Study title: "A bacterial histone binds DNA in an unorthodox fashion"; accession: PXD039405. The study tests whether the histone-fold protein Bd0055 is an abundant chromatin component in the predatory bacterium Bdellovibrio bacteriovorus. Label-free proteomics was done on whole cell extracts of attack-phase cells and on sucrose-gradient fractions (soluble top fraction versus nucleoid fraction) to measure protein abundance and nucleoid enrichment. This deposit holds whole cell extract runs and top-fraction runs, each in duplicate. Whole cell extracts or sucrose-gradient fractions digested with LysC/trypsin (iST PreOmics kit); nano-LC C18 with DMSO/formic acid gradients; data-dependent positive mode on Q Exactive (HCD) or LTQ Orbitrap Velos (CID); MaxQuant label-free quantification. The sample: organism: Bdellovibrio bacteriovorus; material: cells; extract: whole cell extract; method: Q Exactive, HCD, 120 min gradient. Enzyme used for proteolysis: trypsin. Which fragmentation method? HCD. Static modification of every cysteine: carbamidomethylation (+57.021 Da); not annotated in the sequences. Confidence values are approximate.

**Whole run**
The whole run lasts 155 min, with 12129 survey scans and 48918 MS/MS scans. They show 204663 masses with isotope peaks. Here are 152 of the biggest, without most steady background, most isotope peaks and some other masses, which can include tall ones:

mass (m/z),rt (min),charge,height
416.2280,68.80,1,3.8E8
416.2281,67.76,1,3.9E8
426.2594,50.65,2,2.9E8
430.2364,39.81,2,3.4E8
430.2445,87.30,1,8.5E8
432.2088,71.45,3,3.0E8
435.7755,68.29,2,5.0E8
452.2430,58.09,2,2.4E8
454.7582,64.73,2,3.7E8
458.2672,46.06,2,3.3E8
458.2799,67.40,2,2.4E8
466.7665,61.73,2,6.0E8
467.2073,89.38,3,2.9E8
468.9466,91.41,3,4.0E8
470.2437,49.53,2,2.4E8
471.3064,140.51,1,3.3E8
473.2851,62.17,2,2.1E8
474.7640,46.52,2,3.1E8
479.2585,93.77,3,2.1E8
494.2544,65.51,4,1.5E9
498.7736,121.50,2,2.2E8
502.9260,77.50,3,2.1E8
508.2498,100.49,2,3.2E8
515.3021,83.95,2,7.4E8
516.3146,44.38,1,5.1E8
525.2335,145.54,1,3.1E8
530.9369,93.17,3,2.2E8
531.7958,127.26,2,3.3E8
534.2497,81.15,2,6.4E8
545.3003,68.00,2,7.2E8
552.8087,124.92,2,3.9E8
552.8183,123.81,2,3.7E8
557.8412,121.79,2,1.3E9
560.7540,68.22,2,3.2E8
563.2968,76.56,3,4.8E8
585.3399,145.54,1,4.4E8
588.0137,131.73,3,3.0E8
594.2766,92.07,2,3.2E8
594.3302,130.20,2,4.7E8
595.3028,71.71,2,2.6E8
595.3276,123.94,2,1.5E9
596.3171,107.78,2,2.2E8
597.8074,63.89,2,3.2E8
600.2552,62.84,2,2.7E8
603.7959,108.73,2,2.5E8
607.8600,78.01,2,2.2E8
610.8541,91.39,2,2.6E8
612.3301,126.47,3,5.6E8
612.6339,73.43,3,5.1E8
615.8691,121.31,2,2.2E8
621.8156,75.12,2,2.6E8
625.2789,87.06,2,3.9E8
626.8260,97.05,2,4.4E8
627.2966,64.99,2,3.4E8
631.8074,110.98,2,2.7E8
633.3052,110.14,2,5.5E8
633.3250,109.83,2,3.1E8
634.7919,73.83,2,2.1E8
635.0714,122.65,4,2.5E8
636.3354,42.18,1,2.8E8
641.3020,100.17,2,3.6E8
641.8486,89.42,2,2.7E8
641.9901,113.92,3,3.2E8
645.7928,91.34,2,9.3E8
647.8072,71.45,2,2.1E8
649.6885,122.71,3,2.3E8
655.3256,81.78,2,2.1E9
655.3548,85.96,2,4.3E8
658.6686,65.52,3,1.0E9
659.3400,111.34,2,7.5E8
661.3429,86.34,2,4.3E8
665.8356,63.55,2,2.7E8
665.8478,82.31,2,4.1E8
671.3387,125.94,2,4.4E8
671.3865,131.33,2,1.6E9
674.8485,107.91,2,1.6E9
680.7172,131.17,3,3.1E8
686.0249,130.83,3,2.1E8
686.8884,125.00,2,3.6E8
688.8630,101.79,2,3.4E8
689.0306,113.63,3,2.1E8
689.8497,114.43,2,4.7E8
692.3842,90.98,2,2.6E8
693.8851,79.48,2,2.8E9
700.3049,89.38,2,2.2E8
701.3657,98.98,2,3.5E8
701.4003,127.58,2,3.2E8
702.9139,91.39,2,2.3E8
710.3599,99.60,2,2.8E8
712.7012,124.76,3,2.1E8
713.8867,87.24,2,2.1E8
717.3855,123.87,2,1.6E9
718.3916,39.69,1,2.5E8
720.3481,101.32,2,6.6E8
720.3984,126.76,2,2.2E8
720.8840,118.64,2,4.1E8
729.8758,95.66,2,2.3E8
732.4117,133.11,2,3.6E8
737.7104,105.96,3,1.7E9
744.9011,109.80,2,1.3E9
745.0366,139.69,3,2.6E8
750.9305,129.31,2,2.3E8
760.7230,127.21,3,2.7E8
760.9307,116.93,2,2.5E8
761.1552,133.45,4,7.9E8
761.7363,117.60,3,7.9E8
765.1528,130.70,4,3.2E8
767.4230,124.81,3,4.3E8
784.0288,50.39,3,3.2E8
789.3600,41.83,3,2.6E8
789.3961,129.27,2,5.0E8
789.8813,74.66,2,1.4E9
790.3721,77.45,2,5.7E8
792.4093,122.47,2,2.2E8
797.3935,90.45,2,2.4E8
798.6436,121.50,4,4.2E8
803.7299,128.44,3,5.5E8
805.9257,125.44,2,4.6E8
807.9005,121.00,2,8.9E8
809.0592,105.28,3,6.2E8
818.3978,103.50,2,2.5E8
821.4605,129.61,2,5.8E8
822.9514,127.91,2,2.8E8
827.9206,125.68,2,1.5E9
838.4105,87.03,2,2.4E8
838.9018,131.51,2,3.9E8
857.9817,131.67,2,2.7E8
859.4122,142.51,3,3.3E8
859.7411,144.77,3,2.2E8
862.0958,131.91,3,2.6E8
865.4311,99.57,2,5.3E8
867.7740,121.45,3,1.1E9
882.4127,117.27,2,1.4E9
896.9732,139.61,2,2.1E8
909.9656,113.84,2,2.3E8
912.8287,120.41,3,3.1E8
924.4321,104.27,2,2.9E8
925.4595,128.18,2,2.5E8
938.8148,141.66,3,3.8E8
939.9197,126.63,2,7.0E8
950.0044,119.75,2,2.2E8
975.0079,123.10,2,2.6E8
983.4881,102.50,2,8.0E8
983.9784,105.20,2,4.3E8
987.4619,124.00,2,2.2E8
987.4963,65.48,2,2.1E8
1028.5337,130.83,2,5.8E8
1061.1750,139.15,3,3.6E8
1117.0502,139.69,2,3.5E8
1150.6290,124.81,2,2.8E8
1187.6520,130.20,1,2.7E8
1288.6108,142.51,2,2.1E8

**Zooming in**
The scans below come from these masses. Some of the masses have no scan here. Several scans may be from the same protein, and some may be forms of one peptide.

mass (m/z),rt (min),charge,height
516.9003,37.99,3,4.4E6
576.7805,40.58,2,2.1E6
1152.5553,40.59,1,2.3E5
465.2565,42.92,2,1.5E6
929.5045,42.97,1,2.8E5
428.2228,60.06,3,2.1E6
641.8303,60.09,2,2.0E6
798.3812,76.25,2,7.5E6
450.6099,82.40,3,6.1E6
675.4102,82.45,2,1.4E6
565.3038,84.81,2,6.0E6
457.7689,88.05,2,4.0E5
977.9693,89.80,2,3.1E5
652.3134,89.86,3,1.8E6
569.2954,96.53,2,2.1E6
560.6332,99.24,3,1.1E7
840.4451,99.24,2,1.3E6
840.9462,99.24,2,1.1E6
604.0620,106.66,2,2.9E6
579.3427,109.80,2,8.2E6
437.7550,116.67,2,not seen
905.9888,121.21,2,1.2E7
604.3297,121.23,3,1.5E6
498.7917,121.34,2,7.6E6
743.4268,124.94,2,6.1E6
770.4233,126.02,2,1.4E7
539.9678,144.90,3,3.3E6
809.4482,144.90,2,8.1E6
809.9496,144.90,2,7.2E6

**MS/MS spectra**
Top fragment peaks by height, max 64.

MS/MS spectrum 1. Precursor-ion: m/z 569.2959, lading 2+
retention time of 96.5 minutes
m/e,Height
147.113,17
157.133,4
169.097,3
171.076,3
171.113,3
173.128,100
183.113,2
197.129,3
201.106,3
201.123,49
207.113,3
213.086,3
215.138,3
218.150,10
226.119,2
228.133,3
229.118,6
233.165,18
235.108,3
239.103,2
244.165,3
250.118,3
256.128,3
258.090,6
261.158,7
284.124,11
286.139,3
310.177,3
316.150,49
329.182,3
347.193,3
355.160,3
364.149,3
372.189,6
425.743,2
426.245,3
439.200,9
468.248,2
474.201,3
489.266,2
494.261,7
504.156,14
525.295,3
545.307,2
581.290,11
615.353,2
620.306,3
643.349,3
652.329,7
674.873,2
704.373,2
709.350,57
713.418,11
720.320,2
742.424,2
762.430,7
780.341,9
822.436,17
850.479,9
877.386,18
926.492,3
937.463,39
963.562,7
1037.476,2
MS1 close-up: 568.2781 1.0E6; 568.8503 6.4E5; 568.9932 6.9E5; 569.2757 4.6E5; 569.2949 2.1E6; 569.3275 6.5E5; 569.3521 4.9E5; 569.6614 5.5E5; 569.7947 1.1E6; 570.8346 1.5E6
Peak identities:
* 147.113 = y1+ +K
* 218.150 = y2+ +A
* 347.193 = y3+ +E
* 494.261 = y4+ +F
* 581.290 = y5+ +S
* 652.329 = y6+ +A
* 709.350 = y7+ +G
* 822.436 = y8+ +L
* 937.463 = y9+ +D
* 201.123 = b2+ +SL
* 316.150 = b3+ +D
* 329.182 = y3-H2O+
* 183.113 = b2-H2O+
* 468.248 = b5-H2O+
* 173.128 = a2+
* 171.113 = int LG
* 207.113 = int SF-CO
* 229.118 = int LD
* 235.108 = int SF
* 286.139 = int DLG
* 364.149 = int SFE
Candidate sequences:
- SLDLGASFEAK, probability 0.99

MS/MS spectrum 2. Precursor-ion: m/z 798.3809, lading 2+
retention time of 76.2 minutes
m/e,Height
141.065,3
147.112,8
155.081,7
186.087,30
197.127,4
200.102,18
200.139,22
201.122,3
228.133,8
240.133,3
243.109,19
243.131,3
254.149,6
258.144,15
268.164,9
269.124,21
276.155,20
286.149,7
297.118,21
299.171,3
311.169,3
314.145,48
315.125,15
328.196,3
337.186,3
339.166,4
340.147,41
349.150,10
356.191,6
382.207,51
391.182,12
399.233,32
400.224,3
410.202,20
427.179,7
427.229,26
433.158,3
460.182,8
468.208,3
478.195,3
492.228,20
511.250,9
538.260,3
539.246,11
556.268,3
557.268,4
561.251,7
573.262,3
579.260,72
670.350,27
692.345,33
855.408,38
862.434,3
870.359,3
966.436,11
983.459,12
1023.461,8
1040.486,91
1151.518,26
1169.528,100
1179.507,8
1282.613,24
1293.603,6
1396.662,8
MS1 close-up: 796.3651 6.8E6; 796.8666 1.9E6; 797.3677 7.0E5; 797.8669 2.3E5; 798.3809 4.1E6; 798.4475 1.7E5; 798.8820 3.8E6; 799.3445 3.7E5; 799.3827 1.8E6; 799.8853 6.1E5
Peak identities:
* 147.112 = y1+ +K
* 276.155 = y2+ +E
* 391.182 = y3+ +D
* 492.228 = y4+ +T
* 579.260 = y5+ +S
* 692.345 = y6+ +L
* 855.408 = y7+ +Y
* 983.459 = y8+ +Q
* 1040.486 = y9+ +G
* 1169.528 = y10+ +E
* 1282.613 = y11+ +I
* 1396.662 = y12+ +N
* 200.102 = b3+ +AGA
* 314.145 = b4+ +N
* 427.229 = b5+ +I
* 556.268 = b6+ +E
* 258.144 = y2-H2O+
* 561.251 = y5-H2O+
* 966.436 = y8-NH3+
* 1023.461 = y9-NH3+
* 1151.518 = y10-H2O+
* 297.118 = b4-NH3+
* 410.202 = b5-NH3+
* 538.260 = b6-H2O+
* 539.246 = b6-NH3+
* 286.149 = a4+
* 399.233 = a5+
* 186.087 = int AN
* 200.139 = int NI-CO
* 201.122 = int LS
* 228.133 = int NI
* 243.109 = int GAN
* 299.171 = int ANI
* 349.150 = int GQY
* 356.191 = int GANI
* 433.158 = int STDE
* 478.195 = int EGQY
Candidate sequences:
- AGANIEGQYLSTDEK, probability 0.99

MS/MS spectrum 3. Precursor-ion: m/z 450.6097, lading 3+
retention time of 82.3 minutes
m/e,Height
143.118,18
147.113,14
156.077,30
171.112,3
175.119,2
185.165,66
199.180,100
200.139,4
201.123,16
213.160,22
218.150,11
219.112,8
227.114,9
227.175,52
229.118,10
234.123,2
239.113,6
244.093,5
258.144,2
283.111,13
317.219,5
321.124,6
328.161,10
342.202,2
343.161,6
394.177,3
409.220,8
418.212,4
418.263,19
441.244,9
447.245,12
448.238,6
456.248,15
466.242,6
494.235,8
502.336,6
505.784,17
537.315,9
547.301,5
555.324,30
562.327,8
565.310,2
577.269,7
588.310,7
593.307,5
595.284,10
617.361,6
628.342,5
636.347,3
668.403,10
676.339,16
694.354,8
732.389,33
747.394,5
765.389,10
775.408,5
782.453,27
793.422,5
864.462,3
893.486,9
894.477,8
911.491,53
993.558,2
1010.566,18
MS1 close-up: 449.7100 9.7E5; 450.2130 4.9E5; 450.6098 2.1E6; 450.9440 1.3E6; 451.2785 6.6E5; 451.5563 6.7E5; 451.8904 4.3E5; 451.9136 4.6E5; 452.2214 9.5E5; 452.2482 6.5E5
Peak identities:
* 147.113 = y1+ +K
* 218.150 = y2+ +A
* 317.219 = y3+ +V
* 418.263 = y4+ +T
* 555.324 = y5+ +H
* 668.403 = y6+ +I
* 782.453 = y7+ +N
* 911.491 = y8+ +E
* 456.248 = y8++
* 1010.566 = y9+ +V
* 505.784 = y9++
* 562.327 = y10++ +L
* 227.175 = b2+ +IL
* 200.139 = y2-H2O+
* 201.123 = y2-NH3+
* 537.315 = y5-H2O+
* 893.486 = y8-H2O+
* 894.477 = y8-NH3+
* 447.245 = y8-H2O++
* 199.180 = a2+
* 143.118 = int VA-CO
* 171.112 = int VA
* 185.165 = int LV-CO
* 213.160 = int LV
* 229.118 = int VE
* 239.113 = int HT
* 244.093 = int EN
* 342.202 = int LVE
* 343.161 = int VEN
* 409.220 = int HTVA
* 466.242 = int NIHT
* 494.235 = int ENIH
Candidate sequences:
- ILLVENIHTVAK, probability 0.99

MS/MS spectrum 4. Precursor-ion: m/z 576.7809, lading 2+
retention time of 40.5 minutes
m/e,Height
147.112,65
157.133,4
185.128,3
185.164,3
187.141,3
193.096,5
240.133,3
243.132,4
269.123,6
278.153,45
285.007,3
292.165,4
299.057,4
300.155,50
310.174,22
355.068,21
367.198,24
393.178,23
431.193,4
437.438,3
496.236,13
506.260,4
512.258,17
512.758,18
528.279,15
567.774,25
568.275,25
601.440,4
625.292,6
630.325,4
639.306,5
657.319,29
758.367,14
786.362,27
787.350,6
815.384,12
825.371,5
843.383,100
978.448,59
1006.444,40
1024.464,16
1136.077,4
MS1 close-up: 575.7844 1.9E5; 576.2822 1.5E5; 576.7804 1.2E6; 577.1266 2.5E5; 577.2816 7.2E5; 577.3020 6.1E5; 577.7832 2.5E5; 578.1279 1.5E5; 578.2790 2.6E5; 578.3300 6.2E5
Peak identities:
* 147.112 = y1+ +K
* 310.174 = y2+ +Y
* 367.198 = y3+ +G
* 496.236 = y4+ +E
* 512.258 = y8++
* 528.279 = b4+
* 657.319 = b5+ +E
* 786.362 = b6+ +E
* 843.383 = b7+ +G
* 1006.444 = b8+ +Y
* 292.165 = y2-H2O+
* 269.123 = b2-NH3+
* 639.306 = b5-H2O+
* 825.371 = b7-H2O+
* 758.367 = a6+
* 815.384 = a7+
* 978.448 = a8+
* 567.774 = precursor-H2O++
* 243.132 = int LE
* 512.758 = y8++ M+1
* 568.275 = precursor-H2O++ M+1
Candidate sequences:
- ERLEEEGYK, probability 0.99

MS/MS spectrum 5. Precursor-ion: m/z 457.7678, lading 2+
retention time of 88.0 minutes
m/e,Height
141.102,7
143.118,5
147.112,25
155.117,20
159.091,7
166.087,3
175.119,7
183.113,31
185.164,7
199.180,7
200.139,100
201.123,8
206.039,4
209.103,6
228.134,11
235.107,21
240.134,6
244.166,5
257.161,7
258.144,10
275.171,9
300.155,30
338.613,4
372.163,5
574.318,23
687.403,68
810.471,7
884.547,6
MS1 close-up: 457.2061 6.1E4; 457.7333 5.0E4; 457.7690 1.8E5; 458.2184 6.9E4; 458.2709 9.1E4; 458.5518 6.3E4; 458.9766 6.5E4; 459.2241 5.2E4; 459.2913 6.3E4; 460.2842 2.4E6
Peak identities:
* 147.112 = y1+ +K
* 275.171 = y2+ +Q
* 574.318 = y5+ +ADL
* 687.403 = y6+ +L
* 228.134 = b2+ +NI
* 257.161 = y2-H2O+
* 258.144 = y2-NH3+
* 200.139 = a2+
* 300.155 = int LAD
Candidate sequences:
- NILADLQK, probability 0.95

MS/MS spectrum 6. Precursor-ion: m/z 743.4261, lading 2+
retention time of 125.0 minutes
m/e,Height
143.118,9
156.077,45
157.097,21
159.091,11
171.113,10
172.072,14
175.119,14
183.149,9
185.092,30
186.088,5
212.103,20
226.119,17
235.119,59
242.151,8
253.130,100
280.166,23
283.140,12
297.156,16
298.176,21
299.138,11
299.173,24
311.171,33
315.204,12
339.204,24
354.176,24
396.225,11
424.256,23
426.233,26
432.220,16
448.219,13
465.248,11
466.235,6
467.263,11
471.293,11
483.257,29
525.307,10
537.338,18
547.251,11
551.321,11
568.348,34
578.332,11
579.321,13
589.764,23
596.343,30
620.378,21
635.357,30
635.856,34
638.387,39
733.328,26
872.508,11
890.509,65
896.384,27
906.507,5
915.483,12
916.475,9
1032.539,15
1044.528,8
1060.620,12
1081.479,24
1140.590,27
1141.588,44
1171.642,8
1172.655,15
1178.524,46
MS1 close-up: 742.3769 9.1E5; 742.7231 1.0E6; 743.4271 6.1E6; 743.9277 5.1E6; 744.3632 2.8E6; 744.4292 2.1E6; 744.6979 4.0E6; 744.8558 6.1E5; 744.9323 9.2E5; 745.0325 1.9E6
Peak identities:
* 156.077 = y1+ +H
* 253.130 = y2+ +P
* 354.176 = y3+ +T
* 467.263 = y4+ +L
* 890.509 = y8+
* 1060.620 = y10+ +GI
* 185.092 = b2+ +SP
* 298.176 = b3+ +L
* 426.233 = b4+ +Q
* 483.257 = b5+ +G
* 596.343 = b6+ +I
* 906.507 = b9+ +PNV
* 235.119 = y2-H2O+
* 872.508 = y8-H2O+
* 1171.642 = y11-NH3+
* 280.166 = b3-H2O+
* 465.248 = b5-H2O+
* 466.235 = b5-NH3+
* 578.332 = b6-H2O+
* 579.321 = b6-NH3+
* 157.097 = a2+
* 568.348 = a6+
* 299.173 = int LQG
* 311.171 = int PNV
* 339.204 = int PLQ
* 396.225 = int PLQG
* 424.256 = int IPNV
* 537.338 = int PNVIL
* 638.387 = int PNVILT
Candidate sequences:
- SPLQGIPNVILTPH, probability 0.99

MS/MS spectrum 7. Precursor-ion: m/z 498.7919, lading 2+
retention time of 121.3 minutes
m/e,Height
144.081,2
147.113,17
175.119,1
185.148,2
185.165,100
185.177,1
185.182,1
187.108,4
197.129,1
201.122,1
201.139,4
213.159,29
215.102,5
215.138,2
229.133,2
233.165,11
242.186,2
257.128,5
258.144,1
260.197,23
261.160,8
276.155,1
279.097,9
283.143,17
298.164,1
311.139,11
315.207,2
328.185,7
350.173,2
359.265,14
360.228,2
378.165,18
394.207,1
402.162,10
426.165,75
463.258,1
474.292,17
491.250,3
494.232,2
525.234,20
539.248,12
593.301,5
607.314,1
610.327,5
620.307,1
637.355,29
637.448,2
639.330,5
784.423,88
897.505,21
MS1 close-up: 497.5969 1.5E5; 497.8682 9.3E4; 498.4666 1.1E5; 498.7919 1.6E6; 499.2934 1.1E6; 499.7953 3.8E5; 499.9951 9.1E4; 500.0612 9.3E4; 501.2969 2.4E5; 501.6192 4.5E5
Peak identities:
* 147.113 = y1+ +K
* 260.197 = y2+ +L
* 359.265 = y3+ +V
* 474.292 = y4+ +D
* 637.355 = y5+ +Y
* 784.423 = y6+ +F
* 897.505 = y7+ +L
* 213.159 = b2+ +VL
* 360.228 = b3+ +F
* 242.186 = y2-H2O+
* 229.133 = y4-NH3++
* 620.307 = b5-H2O+
* 185.165 = a2+
* 187.108 = int DV-CO
* 215.102 = int DV
* 233.165 = int LF-CO
* 261.160 = int LF
* 279.097 = int YD
* 283.143 = int FY-CO
* 311.139 = int FY
* 328.185 = int DVL
* 378.165 = int YDV
* 426.165 = int FYD
* 491.250 = int YDVL
* 525.234 = int FYDV
* 539.248 = int LFYD
Candidate sequences:
- VLFYDVLK, probability 0.99

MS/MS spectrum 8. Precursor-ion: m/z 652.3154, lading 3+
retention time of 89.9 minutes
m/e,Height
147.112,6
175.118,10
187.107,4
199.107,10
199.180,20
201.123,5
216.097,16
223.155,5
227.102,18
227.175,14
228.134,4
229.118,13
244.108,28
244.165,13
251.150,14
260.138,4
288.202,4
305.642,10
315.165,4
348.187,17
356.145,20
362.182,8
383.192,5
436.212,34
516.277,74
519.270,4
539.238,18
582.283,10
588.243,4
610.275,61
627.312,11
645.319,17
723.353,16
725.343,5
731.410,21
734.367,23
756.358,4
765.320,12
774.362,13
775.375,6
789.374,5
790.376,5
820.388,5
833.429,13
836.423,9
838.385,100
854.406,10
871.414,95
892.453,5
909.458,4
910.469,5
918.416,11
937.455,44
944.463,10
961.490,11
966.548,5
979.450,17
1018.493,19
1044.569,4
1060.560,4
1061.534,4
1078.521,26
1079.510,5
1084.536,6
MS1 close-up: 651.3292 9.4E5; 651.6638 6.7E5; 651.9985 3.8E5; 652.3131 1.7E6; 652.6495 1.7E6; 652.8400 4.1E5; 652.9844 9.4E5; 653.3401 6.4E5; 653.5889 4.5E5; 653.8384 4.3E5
Peak identities:
* 147.112 = y1+ +K
* 348.187 = y3+ +SN
* 516.277 = y5+ +PA
* 645.319 = y6+ +E
* 774.362 = y7+ +E
* 871.414 = y8+ +P
* 436.212 = y8++
* 251.150 = b2+ +HL
* 539.238 = b5+ +AGC
* 610.275 = b6+ +A
* 305.642 = b6++
* 723.353 = b7+ +I
* 362.182 = b7++
* 838.385 = b8+ +D
* 937.455 = b9+ +V
* 627.312 = y6-H2O+
* 756.358 = y7-H2O+
* 582.283 = b11-H2O++
* 223.155 = a2+
* 909.458 = a9+
* 199.107 = int PE-CO
* 201.123 = int ID-CO
* 227.102 = int PE
* 229.118 = int ID
* 356.145 = int PEE
Candidate sequences:
- HLAGCAIDVFPEEPASNK, probability 0.85
- HIAGCAIDVFPEEPASNK, probability 0.10

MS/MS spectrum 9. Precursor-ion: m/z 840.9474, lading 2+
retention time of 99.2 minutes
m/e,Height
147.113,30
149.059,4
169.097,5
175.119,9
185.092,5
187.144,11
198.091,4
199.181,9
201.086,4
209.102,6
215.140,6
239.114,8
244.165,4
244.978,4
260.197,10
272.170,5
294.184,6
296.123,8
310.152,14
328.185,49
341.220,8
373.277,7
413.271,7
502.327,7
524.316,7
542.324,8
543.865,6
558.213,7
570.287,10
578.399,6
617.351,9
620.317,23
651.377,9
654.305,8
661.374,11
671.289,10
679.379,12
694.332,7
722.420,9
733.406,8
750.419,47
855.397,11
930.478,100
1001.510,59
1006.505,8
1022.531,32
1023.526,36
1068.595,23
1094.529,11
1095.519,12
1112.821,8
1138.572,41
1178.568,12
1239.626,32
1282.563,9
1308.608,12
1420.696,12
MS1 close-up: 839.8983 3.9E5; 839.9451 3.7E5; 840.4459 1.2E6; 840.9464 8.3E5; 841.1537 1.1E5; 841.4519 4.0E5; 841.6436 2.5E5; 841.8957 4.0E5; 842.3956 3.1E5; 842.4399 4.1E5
Peak identities:
* 147.113 = y1+ +K
* 260.197 = y2+ +L
* 373.277 = y3+ +L
* 502.327 = y4+ +E
* 617.351 = y5+ +D
* 930.478 = y8+ +PSE
* 1001.510 = y9+ +A
* 1138.572 = y10+ +H
* 1239.626 = y11+ +T
* 620.317 = y11++
* 733.406 = y13++ +LI
* 328.185 = b3+ +VDL
* 542.324 = b5+ +IT
* 679.379 = b6+ +H
* 750.419 = b7+ +A
* 1178.568 = b11+
* 654.305 = b12++ +E
* 1420.696 = b13+ +L
* 524.316 = b5-H2O+
* 661.374 = b6-H2O+
* 722.420 = a7+
* 169.097 = int AP
* 185.092 = int PS
* 187.144 = int IT-CO
* 209.102 = int HA
* 215.140 = int IT
* 239.114 = int TH
* 310.152 = int THA
* 671.289 = int PSEDEL
Candidate sequences:
- VDLITHAPSEDELLK with an M+1 precursor, probability 0.99

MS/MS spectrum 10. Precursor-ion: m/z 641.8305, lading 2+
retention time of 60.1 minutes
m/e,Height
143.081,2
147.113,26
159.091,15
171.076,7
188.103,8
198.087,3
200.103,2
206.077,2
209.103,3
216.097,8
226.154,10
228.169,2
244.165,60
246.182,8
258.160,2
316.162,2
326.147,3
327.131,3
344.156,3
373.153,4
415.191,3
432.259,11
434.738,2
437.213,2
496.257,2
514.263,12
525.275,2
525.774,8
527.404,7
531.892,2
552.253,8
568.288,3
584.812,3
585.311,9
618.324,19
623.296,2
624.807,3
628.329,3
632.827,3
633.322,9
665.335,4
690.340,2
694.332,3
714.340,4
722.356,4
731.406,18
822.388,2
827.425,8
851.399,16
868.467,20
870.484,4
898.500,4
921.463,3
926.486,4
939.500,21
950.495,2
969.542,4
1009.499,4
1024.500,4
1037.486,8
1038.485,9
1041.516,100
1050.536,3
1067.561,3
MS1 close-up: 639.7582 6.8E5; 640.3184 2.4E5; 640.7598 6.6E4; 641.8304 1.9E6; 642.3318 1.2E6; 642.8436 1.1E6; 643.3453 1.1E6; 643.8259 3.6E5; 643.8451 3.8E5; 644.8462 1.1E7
Peak identities:
* 147.113 = y1+ +K
* 246.182 = y2+ +V
* 432.259 = y3+ +W
* 618.324 = y5+ +GE
* 731.406 = y6+ +L
* 868.467 = y7+ +H
* 434.738 = y7++
* 939.500 = y8+ +A
* 1067.561 = y9+ +Q
* 584.812 = y10++ +T
* 216.097 = b2+ +NT
* 344.156 = b3+ +Q
* 415.191 = b4+ +A
* 552.253 = b5+ +H
* 665.335 = b6+ +L
* 722.356 = b7+ +G
* 851.399 = b8+ +E
* 1037.486 = b9+ +W
* 228.169 = y2-H2O+
* 1050.536 = y9-NH3+
* 525.275 = y9-H2O++
* 525.774 = y9-NH3++
* 198.087 = b2-H2O+
* 326.147 = b3-H2O+
* 327.131 = b3-NH3+
* 188.103 = a2+
* 316.162 = a3+
* 632.827 = precursor-H2O++
* 633.322 = precursor-NH3++
* 200.103 = int QA
* 209.103 = int AH
* 373.153 = int GEW
* 437.213 = int HLGE
* 159.091 = imm. W
* 1038.485 = b9+ M+1
Candidate sequences:
- NTQAHLGEWVK, probability 0.99

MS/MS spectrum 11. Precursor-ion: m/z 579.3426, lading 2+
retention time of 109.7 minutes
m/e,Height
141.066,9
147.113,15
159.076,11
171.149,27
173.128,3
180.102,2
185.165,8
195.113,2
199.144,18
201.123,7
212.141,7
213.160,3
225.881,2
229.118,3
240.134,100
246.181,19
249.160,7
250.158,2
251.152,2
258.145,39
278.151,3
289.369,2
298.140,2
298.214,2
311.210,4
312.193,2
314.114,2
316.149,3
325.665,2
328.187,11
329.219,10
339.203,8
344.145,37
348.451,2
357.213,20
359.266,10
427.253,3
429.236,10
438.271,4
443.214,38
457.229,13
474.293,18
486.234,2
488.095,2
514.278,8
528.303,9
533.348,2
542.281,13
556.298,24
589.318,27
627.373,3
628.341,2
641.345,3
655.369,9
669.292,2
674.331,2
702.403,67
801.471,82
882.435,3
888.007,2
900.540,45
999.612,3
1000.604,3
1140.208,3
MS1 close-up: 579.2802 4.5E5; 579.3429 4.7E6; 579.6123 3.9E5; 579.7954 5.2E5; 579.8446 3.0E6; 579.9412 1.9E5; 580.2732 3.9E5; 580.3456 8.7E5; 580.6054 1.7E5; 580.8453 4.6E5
Peak identities:
* 147.113 = y1+ +K
* 246.181 = y2+ +V
* 359.266 = y3+ +L
* 474.293 = y4+ +D
* 589.318 = y5+ +D
* 702.403 = y6+ +I
* 801.471 = y7+ +V
* 900.540 = y8+ +V
* 999.612 = y9+ +V
* 159.076 = b2+ +GT
* 258.145 = b3+ +V
* 357.213 = b4+ +V
* 141.066 = b2-H2O+
* 240.134 = b3-H2O+
* 339.203 = b4-H2O+
* 438.271 = b5-H2O+
* 329.219 = a4+
* 171.149 = int VV-CO
* 173.128 = int TV-CO
* 185.165 = int VI-CO
* 199.144 = int VV
* 201.123 = int TV
* 213.160 = int VI
* 229.118 = int ID
* 298.214 = int VVV
* 328.187 = int VID
* 344.145 = int IDD
* 427.253 = int VVID
* 443.214 = int VIDD
* 457.229 = int IDDL
Candidate sequences:
- GTVVVIDDLVK, probability 0.99

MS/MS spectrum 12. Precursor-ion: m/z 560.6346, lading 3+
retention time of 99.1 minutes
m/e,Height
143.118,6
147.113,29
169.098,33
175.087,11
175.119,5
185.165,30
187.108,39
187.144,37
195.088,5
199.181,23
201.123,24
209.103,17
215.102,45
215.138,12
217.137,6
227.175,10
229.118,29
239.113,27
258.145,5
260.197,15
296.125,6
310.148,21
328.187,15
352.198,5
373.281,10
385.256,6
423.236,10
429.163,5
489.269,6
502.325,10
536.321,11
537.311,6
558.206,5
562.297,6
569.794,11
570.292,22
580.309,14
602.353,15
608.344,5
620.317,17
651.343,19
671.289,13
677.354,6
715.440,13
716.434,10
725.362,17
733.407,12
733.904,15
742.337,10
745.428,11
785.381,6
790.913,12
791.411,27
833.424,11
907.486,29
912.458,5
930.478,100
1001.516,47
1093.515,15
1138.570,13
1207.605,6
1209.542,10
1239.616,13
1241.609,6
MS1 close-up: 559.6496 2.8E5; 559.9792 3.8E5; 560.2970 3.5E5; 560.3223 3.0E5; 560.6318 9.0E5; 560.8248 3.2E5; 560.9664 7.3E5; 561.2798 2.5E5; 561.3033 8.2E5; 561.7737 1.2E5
Peak identities:
* 147.113 = y1+ +K
* 260.197 = y2+ +L
* 373.281 = y3+ +L
* 187.144 = y3++
* 502.325 = y4+ +E
* 833.424 = y7+ +SED
* 930.478 = y8+ +P
* 1001.516 = y9+ +A
* 1138.570 = y10+ +H
* 569.794 = y10++
* 1239.616 = y11+ +T
* 620.317 = y11++
* 489.269 = y13+++ +LI
* 790.913 = y14++ +D
* 215.102 = b2+ +VD
* 328.187 = b3+ +L
* 912.458 = y8-H2O+
* 187.108 = a2+
* 169.098 = int AP
* 199.181 = int LI-CO
* 201.123 = int DL-CO
* 209.103 = int HA
* 215.138 = int IT
* 227.175 = int LI
* 229.118 = int DL
* 239.113 = int TH
* 352.198 = int ITH
* 423.236 = int ITHA
* 429.163 = int PSED
* 558.206 = int PSEDE
* 671.289 = int PSEDEL
Candidate sequences:
- VDLITHAPSEDELLK, probability 0.99

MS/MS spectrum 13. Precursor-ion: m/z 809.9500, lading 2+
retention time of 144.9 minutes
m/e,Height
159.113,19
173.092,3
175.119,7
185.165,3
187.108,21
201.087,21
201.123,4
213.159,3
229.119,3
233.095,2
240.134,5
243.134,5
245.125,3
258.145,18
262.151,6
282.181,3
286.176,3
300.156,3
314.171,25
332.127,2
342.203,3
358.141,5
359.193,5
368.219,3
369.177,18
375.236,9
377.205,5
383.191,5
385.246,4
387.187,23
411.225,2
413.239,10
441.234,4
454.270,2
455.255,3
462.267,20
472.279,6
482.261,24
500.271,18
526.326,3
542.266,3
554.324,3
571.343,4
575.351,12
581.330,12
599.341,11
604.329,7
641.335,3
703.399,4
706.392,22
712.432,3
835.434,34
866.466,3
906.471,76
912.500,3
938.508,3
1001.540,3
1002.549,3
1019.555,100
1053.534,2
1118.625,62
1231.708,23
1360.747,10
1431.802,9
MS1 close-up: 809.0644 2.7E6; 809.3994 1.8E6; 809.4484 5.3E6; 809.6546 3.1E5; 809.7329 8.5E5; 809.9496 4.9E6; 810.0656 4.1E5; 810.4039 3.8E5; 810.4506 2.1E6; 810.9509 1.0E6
Peak identities:
* 175.119 = y1+ +R
* 262.151 = y2+ +S
* 375.236 = y3+ +L
* 462.267 = y4+ +S
* 575.351 = y5+ +I
* 706.392 = y6+ +M
* 835.434 = y7+ +E
* 906.471 = y8+ +A
* 1019.555 = y9+ +I
* 1118.625 = y10+ +V
* 1231.708 = y11+ +L
* 1360.747 = y12+ +E
* 187.108 = b2+ +SV
* 258.145 = b3+ +A
* 387.187 = b4+ +E
* 500.271 = b5+ +L
* 599.341 = b6+ +V
* 912.500 = b9+ +IAE
* 245.125 = y2-NH3+
* 1001.540 = y9-H2O+
* 240.134 = b3-H2O+
* 369.177 = b4-H2O+
* 482.261 = b5-H2O+
* 581.330 = b6-H2O+
* 159.113 = a2+
* 359.193 = a4+
* 472.279 = a5+
* 571.343 = a6+
* 173.092 = int AE-CO
* 185.165 = int LV-CO
* 201.087 = int AE
* 201.123 = int IS
* 213.159 = int LV
* 243.134 = int EL
* 300.156 = int VAE
* 314.171 = int AEL
* 332.127 = int AEM
* 342.203 = int ELV
* 413.239 = int VAEL
* 1002.549 = y9-H2O+ M+1
Candidate sequences:
- SVAELVIAEMISLSR with an M+1 precursor, probability 0.99

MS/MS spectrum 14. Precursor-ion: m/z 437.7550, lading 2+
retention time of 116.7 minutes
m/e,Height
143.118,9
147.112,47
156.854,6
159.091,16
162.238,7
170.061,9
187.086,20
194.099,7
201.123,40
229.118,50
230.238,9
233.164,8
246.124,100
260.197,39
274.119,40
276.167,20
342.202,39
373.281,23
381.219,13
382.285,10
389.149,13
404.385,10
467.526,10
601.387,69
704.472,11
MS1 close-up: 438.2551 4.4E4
Peak identities:
* 147.112 = y1+ +K
* 260.197 = y2+ +L
* 373.281 = y3+ +L
* 601.387 = y5+ +DI
* 274.119 = b2+ +SW
* 389.149 = b3+ +D
* 246.124 = a2+
* 201.123 = int DI-CO
* 229.118 = int DI
* 342.202 = int DIL
* 159.091 = imm. W
Candidate sequences:
- SWDILLK, probability 0.95

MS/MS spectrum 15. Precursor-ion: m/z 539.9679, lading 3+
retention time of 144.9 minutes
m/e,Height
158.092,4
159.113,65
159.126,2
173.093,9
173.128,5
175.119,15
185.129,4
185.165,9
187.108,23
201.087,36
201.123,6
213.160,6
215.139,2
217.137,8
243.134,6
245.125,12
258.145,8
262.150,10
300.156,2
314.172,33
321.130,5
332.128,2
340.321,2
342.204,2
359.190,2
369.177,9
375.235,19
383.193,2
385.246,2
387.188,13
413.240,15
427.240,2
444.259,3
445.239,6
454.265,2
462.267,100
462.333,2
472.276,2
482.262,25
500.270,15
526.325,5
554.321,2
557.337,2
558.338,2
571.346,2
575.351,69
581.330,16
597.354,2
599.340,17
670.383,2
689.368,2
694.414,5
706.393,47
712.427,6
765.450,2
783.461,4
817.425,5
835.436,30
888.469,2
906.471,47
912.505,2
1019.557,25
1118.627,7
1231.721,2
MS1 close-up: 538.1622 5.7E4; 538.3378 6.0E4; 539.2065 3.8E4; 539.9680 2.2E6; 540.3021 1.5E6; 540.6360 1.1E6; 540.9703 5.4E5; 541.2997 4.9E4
Peak identities:
* 175.119 = y1+ +R
* 262.150 = y2+ +S
* 375.235 = y3+ +L
* 462.267 = y4+ +S
* 575.351 = y5+ +I
* 706.393 = y6+ +M
* 835.436 = y7+ +E
* 906.471 = y8+ +A
* 1019.557 = y9+ +I
* 1118.627 = y10+ +V
* 187.108 = b2+ +SV
* 258.145 = b3+ +A
* 387.188 = b4+ +E
* 500.270 = b5+ +L
* 599.340 = b6+ +V
* 712.427 = b7+ +I
* 783.461 = b8+ +A
* 912.505 = b9+ +E
* 158.092 = y1-NH3+
* 245.125 = y2-NH3+
* 444.259 = y4-H2O+
* 445.239 = y4-NH3+
* 557.337 = y5-H2O+
* 689.368 = y6-NH3+
* 817.425 = y7-H2O+
* 888.469 = y8-H2O+
* 369.177 = b4-H2O+
* 482.262 = b5-H2O+
* 581.330 = b6-H2O+
* 694.414 = b7-H2O+
* 765.450 = b8-H2O+
* 159.113 = a2+
* 359.190 = a4+
* 472.276 = a5+
* 571.346 = a6+
* 173.093 = int AE-CO
* 173.128 = int IS-CO
* 185.129 = int IA
* 185.165 = int LV-CO
* 201.087 = int AE
* 201.123 = int IS
* 213.160 = int LV
* 215.139 = int EL-CO
* 243.134 = int EL
* 300.156 = int VAE
* 314.172 = int AEL
* 332.128 = int AEM
* 342.204 = int ELV
* 413.240 = int VAEL
Candidate sequences:
- SVAELVIAEMISLSR, probability 0.99

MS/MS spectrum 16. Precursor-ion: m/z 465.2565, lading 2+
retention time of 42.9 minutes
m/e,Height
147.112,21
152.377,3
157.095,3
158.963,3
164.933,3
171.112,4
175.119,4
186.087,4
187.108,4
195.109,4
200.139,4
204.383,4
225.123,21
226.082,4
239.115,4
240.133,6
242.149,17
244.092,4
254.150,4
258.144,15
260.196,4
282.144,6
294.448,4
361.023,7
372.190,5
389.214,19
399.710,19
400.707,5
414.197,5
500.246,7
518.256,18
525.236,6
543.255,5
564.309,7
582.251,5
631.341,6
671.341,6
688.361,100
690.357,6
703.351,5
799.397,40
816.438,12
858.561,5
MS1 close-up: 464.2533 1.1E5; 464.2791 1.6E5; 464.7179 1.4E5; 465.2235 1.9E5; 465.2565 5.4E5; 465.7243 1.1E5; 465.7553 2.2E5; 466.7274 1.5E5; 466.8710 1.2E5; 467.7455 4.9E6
Peak identities:
* 147.112 = y1+ +K
* 389.214 = y3+ +NQ
* 518.256 = y4+ +E
* 631.341 = y5+ +L
* 688.361 = y6+ +G
* 242.149 = b2+ +IQ
* 258.144 = y2-NH3+
* 372.190 = y3-NH3+
* 500.246 = y4-H2O+
* 671.341 = y6-NH3+
* 799.397 = y7-NH3+
* 399.710 = y7-H2O++
* 225.123 = b2-NH3+
* 282.144 = b3-NH3+
* 171.112 = int GL
* 186.087 = int QG
* 226.082 = int EN-H2O
* 244.092 = int EN
* 414.197 = int GLEN
Candidate sequences:
- IQGLENQK, probability 0.99

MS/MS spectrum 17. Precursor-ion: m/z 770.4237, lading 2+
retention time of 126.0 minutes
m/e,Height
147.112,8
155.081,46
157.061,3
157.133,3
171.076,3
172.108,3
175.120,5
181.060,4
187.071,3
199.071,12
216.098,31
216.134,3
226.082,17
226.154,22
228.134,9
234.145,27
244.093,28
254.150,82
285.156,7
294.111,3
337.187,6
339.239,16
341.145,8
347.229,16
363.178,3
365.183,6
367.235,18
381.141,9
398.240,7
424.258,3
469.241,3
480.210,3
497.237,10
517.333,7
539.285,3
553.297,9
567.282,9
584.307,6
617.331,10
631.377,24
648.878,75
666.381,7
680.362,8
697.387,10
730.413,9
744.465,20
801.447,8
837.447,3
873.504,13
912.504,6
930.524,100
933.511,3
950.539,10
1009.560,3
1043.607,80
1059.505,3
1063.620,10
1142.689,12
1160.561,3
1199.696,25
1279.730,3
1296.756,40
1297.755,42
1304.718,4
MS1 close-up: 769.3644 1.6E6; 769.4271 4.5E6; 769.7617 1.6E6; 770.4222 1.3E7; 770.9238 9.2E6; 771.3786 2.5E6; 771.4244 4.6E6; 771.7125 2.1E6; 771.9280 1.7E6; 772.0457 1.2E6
Peak identities:
* 147.112 = y1+ +K
* 234.145 = y2+ +S
* 347.229 = y3+ +I
* 517.333 = y5+ +GL
* 631.377 = y6+ +N
* 744.465 = y7+ +I
* 873.504 = y8+ +E
* 930.524 = y9+ +G
* 1043.607 = y10+ +L
* 1142.689 = y11+ +V
* 1199.696 = y12+ +G
* 1296.756 = y13+ +P
* 648.878 = y13++
* 244.093 = b2+ +NE
* 341.145 = b3+ +P
* 497.237 = b5+ +GV
* 216.134 = y2-H2O+
* 1279.730 = y13-NH3+
* 226.082 = b2-H2O+
* 381.141 = b4-NH3+
* 480.210 = b5-NH3+
* 216.098 = a2+
* 469.241 = a5+
* 155.081 = int PG
* 187.071 = int GE
* 228.134 = int IN
* 254.150 = int PGV
* 285.156 = int ING
* 367.235 = int PGVL
* 398.240 = int INGL
* 424.258 = int PGVLG
* 553.297 = int PGVLGE
* 1297.755 = y13+ M+1
Candidate sequences:
- NEPGVLGEINGLISK, probability 0.99

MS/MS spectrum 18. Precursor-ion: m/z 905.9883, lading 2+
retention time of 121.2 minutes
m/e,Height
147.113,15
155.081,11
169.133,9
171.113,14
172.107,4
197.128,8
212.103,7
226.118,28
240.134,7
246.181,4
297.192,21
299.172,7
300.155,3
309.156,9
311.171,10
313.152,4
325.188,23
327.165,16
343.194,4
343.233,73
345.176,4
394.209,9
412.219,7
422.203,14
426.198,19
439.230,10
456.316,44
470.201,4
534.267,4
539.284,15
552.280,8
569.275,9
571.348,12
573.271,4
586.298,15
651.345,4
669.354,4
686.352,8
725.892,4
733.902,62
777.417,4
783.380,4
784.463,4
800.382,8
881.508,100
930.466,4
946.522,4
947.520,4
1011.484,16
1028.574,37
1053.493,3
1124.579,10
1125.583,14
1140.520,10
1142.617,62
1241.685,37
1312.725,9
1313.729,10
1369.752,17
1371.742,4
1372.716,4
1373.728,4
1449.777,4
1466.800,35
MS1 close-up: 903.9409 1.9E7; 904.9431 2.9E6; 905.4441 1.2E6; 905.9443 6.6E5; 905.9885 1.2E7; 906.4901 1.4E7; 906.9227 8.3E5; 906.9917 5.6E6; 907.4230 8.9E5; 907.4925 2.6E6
Peak identities:
* 147.113 = y1+ +K
* 246.181 = y2+ +V
* 343.233 = y3+ +P
* 456.316 = y4+ +L
* 571.348 = y5+ +D
* 881.508 = y8+ +PNV
* 1028.574 = y9+ +F
* 1142.617 = y10+ +N
* 1241.685 = y11+ +V
* 1312.725 = y12+ +A
* 1369.752 = y13+ +G
* 1466.800 = y14+ +P
* 733.902 = y14++
* 777.417 = y15++ +S
* 171.113 = b2+ +IG
* 345.176 = b4+ +SS
* 669.354 = b8+
* 930.466 = b10+ +NF
* 1125.583 = y10-NH3+
* 1449.777 = y14-NH3+
* 240.134 = b3-H2O+
* 327.165 = b4-H2O+
* 552.280 = b7-H2O+
* 651.345 = b8-H2O+
* 155.081 = int PG
* 169.133 = int PV-CO
* 197.128 = int PV
* 212.103 = int PN
* 226.118 = int PGA
* 311.171 = int PNV
* 313.152 = int SPGA
* 325.188 = int PGAV
* 426.198 = int PNVD
* 439.230 = int PGAVN
* 539.284 = int PNVDL
* 586.298 = int PGAVNF
* 1313.729 = y12+ M+1
Candidate sequences:
- IGSSPGAVNFPNVDLPVK, probability 0.99

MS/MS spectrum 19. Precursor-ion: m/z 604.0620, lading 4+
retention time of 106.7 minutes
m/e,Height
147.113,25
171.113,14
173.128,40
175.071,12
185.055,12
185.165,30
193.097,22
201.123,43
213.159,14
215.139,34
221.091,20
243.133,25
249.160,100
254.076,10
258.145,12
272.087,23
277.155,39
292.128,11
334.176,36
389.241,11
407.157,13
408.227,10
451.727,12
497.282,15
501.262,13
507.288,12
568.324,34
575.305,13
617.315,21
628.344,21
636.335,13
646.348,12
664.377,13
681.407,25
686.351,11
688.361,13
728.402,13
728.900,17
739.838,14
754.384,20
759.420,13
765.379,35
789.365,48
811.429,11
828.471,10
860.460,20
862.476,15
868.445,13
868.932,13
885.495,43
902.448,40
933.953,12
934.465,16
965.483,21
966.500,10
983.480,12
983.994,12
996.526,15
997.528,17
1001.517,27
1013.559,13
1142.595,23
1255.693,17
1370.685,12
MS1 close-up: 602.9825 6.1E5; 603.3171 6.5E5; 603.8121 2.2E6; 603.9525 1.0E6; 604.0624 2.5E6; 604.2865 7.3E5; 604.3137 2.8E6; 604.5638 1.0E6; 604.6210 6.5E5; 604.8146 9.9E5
Peak identities:
* 147.113 = y1+ +K
* 389.241 = y3+ +IE
* 575.305 = y5+ +AD
* 646.348 = y6+ +A
* 759.420 = y7+ +L
* 860.460 = y8+ +T
* 997.528 = y9+ +H
* 1370.685 = y13+
* 754.384 = y14++ +H
* 868.445 = y16++ +DL
* 933.953 = y17++ +M
* 983.480 = y18++ +V
* 171.113 = b2+ +IG
* 334.176 = b3+ +Y
* 258.145 = y2-H2O+
Candidate sequences:
- IGYLVMDLHSSQAHTLAADIEK with an M+1 precursor, probability 0.99

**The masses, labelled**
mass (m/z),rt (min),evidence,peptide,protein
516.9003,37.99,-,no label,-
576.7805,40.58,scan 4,ERLEEEGYK,serA
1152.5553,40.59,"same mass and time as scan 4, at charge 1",ERLEEEGYK,serA
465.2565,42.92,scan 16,IQGLENQK,Formyl transferase N-terminal domain-containing protein (Q6MIK5)
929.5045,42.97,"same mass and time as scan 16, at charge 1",IQGLENQK,Formyl transferase N-terminal domain-containing protein (Q6MIK5)
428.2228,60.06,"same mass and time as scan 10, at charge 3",NTQAHLGEWVK,serA
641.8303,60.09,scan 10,NTQAHLGEWVK,serA
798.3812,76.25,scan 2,AGANIEGQYLSTDEK,serA
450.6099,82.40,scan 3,ILLVENIHTVAK,serA
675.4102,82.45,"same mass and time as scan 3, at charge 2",ILLVENIHTVAK,serA
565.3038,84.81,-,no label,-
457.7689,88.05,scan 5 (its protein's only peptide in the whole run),NILADLQK,Putative Lysophospholipase (Q6MN47) (rests on one peptide)
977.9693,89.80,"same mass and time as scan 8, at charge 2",HLAGCAIDVFPEEPASNK,serA
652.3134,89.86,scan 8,HLAGCAIDVFPEEPASNK,serA
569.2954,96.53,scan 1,SLDLGASFEAK,Formyl transferase N-terminal domain-containing protein (Q6MIK5)
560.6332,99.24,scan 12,VDLITHAPSEDELLK,serA
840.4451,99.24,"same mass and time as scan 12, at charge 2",VDLITHAPSEDELLK,serA
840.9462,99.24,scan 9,VDLITHAPSEDELLK with an M+1 precursor,serA
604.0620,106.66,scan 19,IGYLVMDLHSSQAHTLAADIEK with an M+1 precursor,serA
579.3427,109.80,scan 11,GTVVVIDDLVK,serA
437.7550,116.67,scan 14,SWDILLK,Formyl transferase N-terminal domain-containing protein (Q6MIK5)
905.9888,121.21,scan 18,IGSSPGAVNFPNVDLPVK,serA
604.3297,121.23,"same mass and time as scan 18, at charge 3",IGSSPGAVNFPNVDLPVK,serA
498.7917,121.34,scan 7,VLFYDVLK,serA
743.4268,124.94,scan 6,SPLQGIPNVILTPH,serA
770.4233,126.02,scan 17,NEPGVLGEINGLISK,serA
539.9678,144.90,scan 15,SVAELVIAEMISLSR,serA
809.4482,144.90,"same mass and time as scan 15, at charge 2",SVAELVIAEMISLSR,serA
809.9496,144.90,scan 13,SVAELVIAEMISLSR with an M+1 precursor,serA

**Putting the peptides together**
- Scans 1, 14 and 16: 3 peptides of Formyl transferase N-terminal domain-containing protein (Bd3150, Q6MIK5). These scans cover residues 40-46, 189-199 and 214-221 of its 246 residues.
- Scans 2, 3, 4, 6, 7, 8, 9, 10, 11, 12, 13, 15, 17, 18 and 19: 13 peptides of D-3-phosphoglycerate dehydrogenase (serA, Q6MJ91). These scans cover residues 6-41, 103-117, 123-133, 169-176, 233-243, 249-266, 271-284, 310-327 and 339-390 of its 401 residues.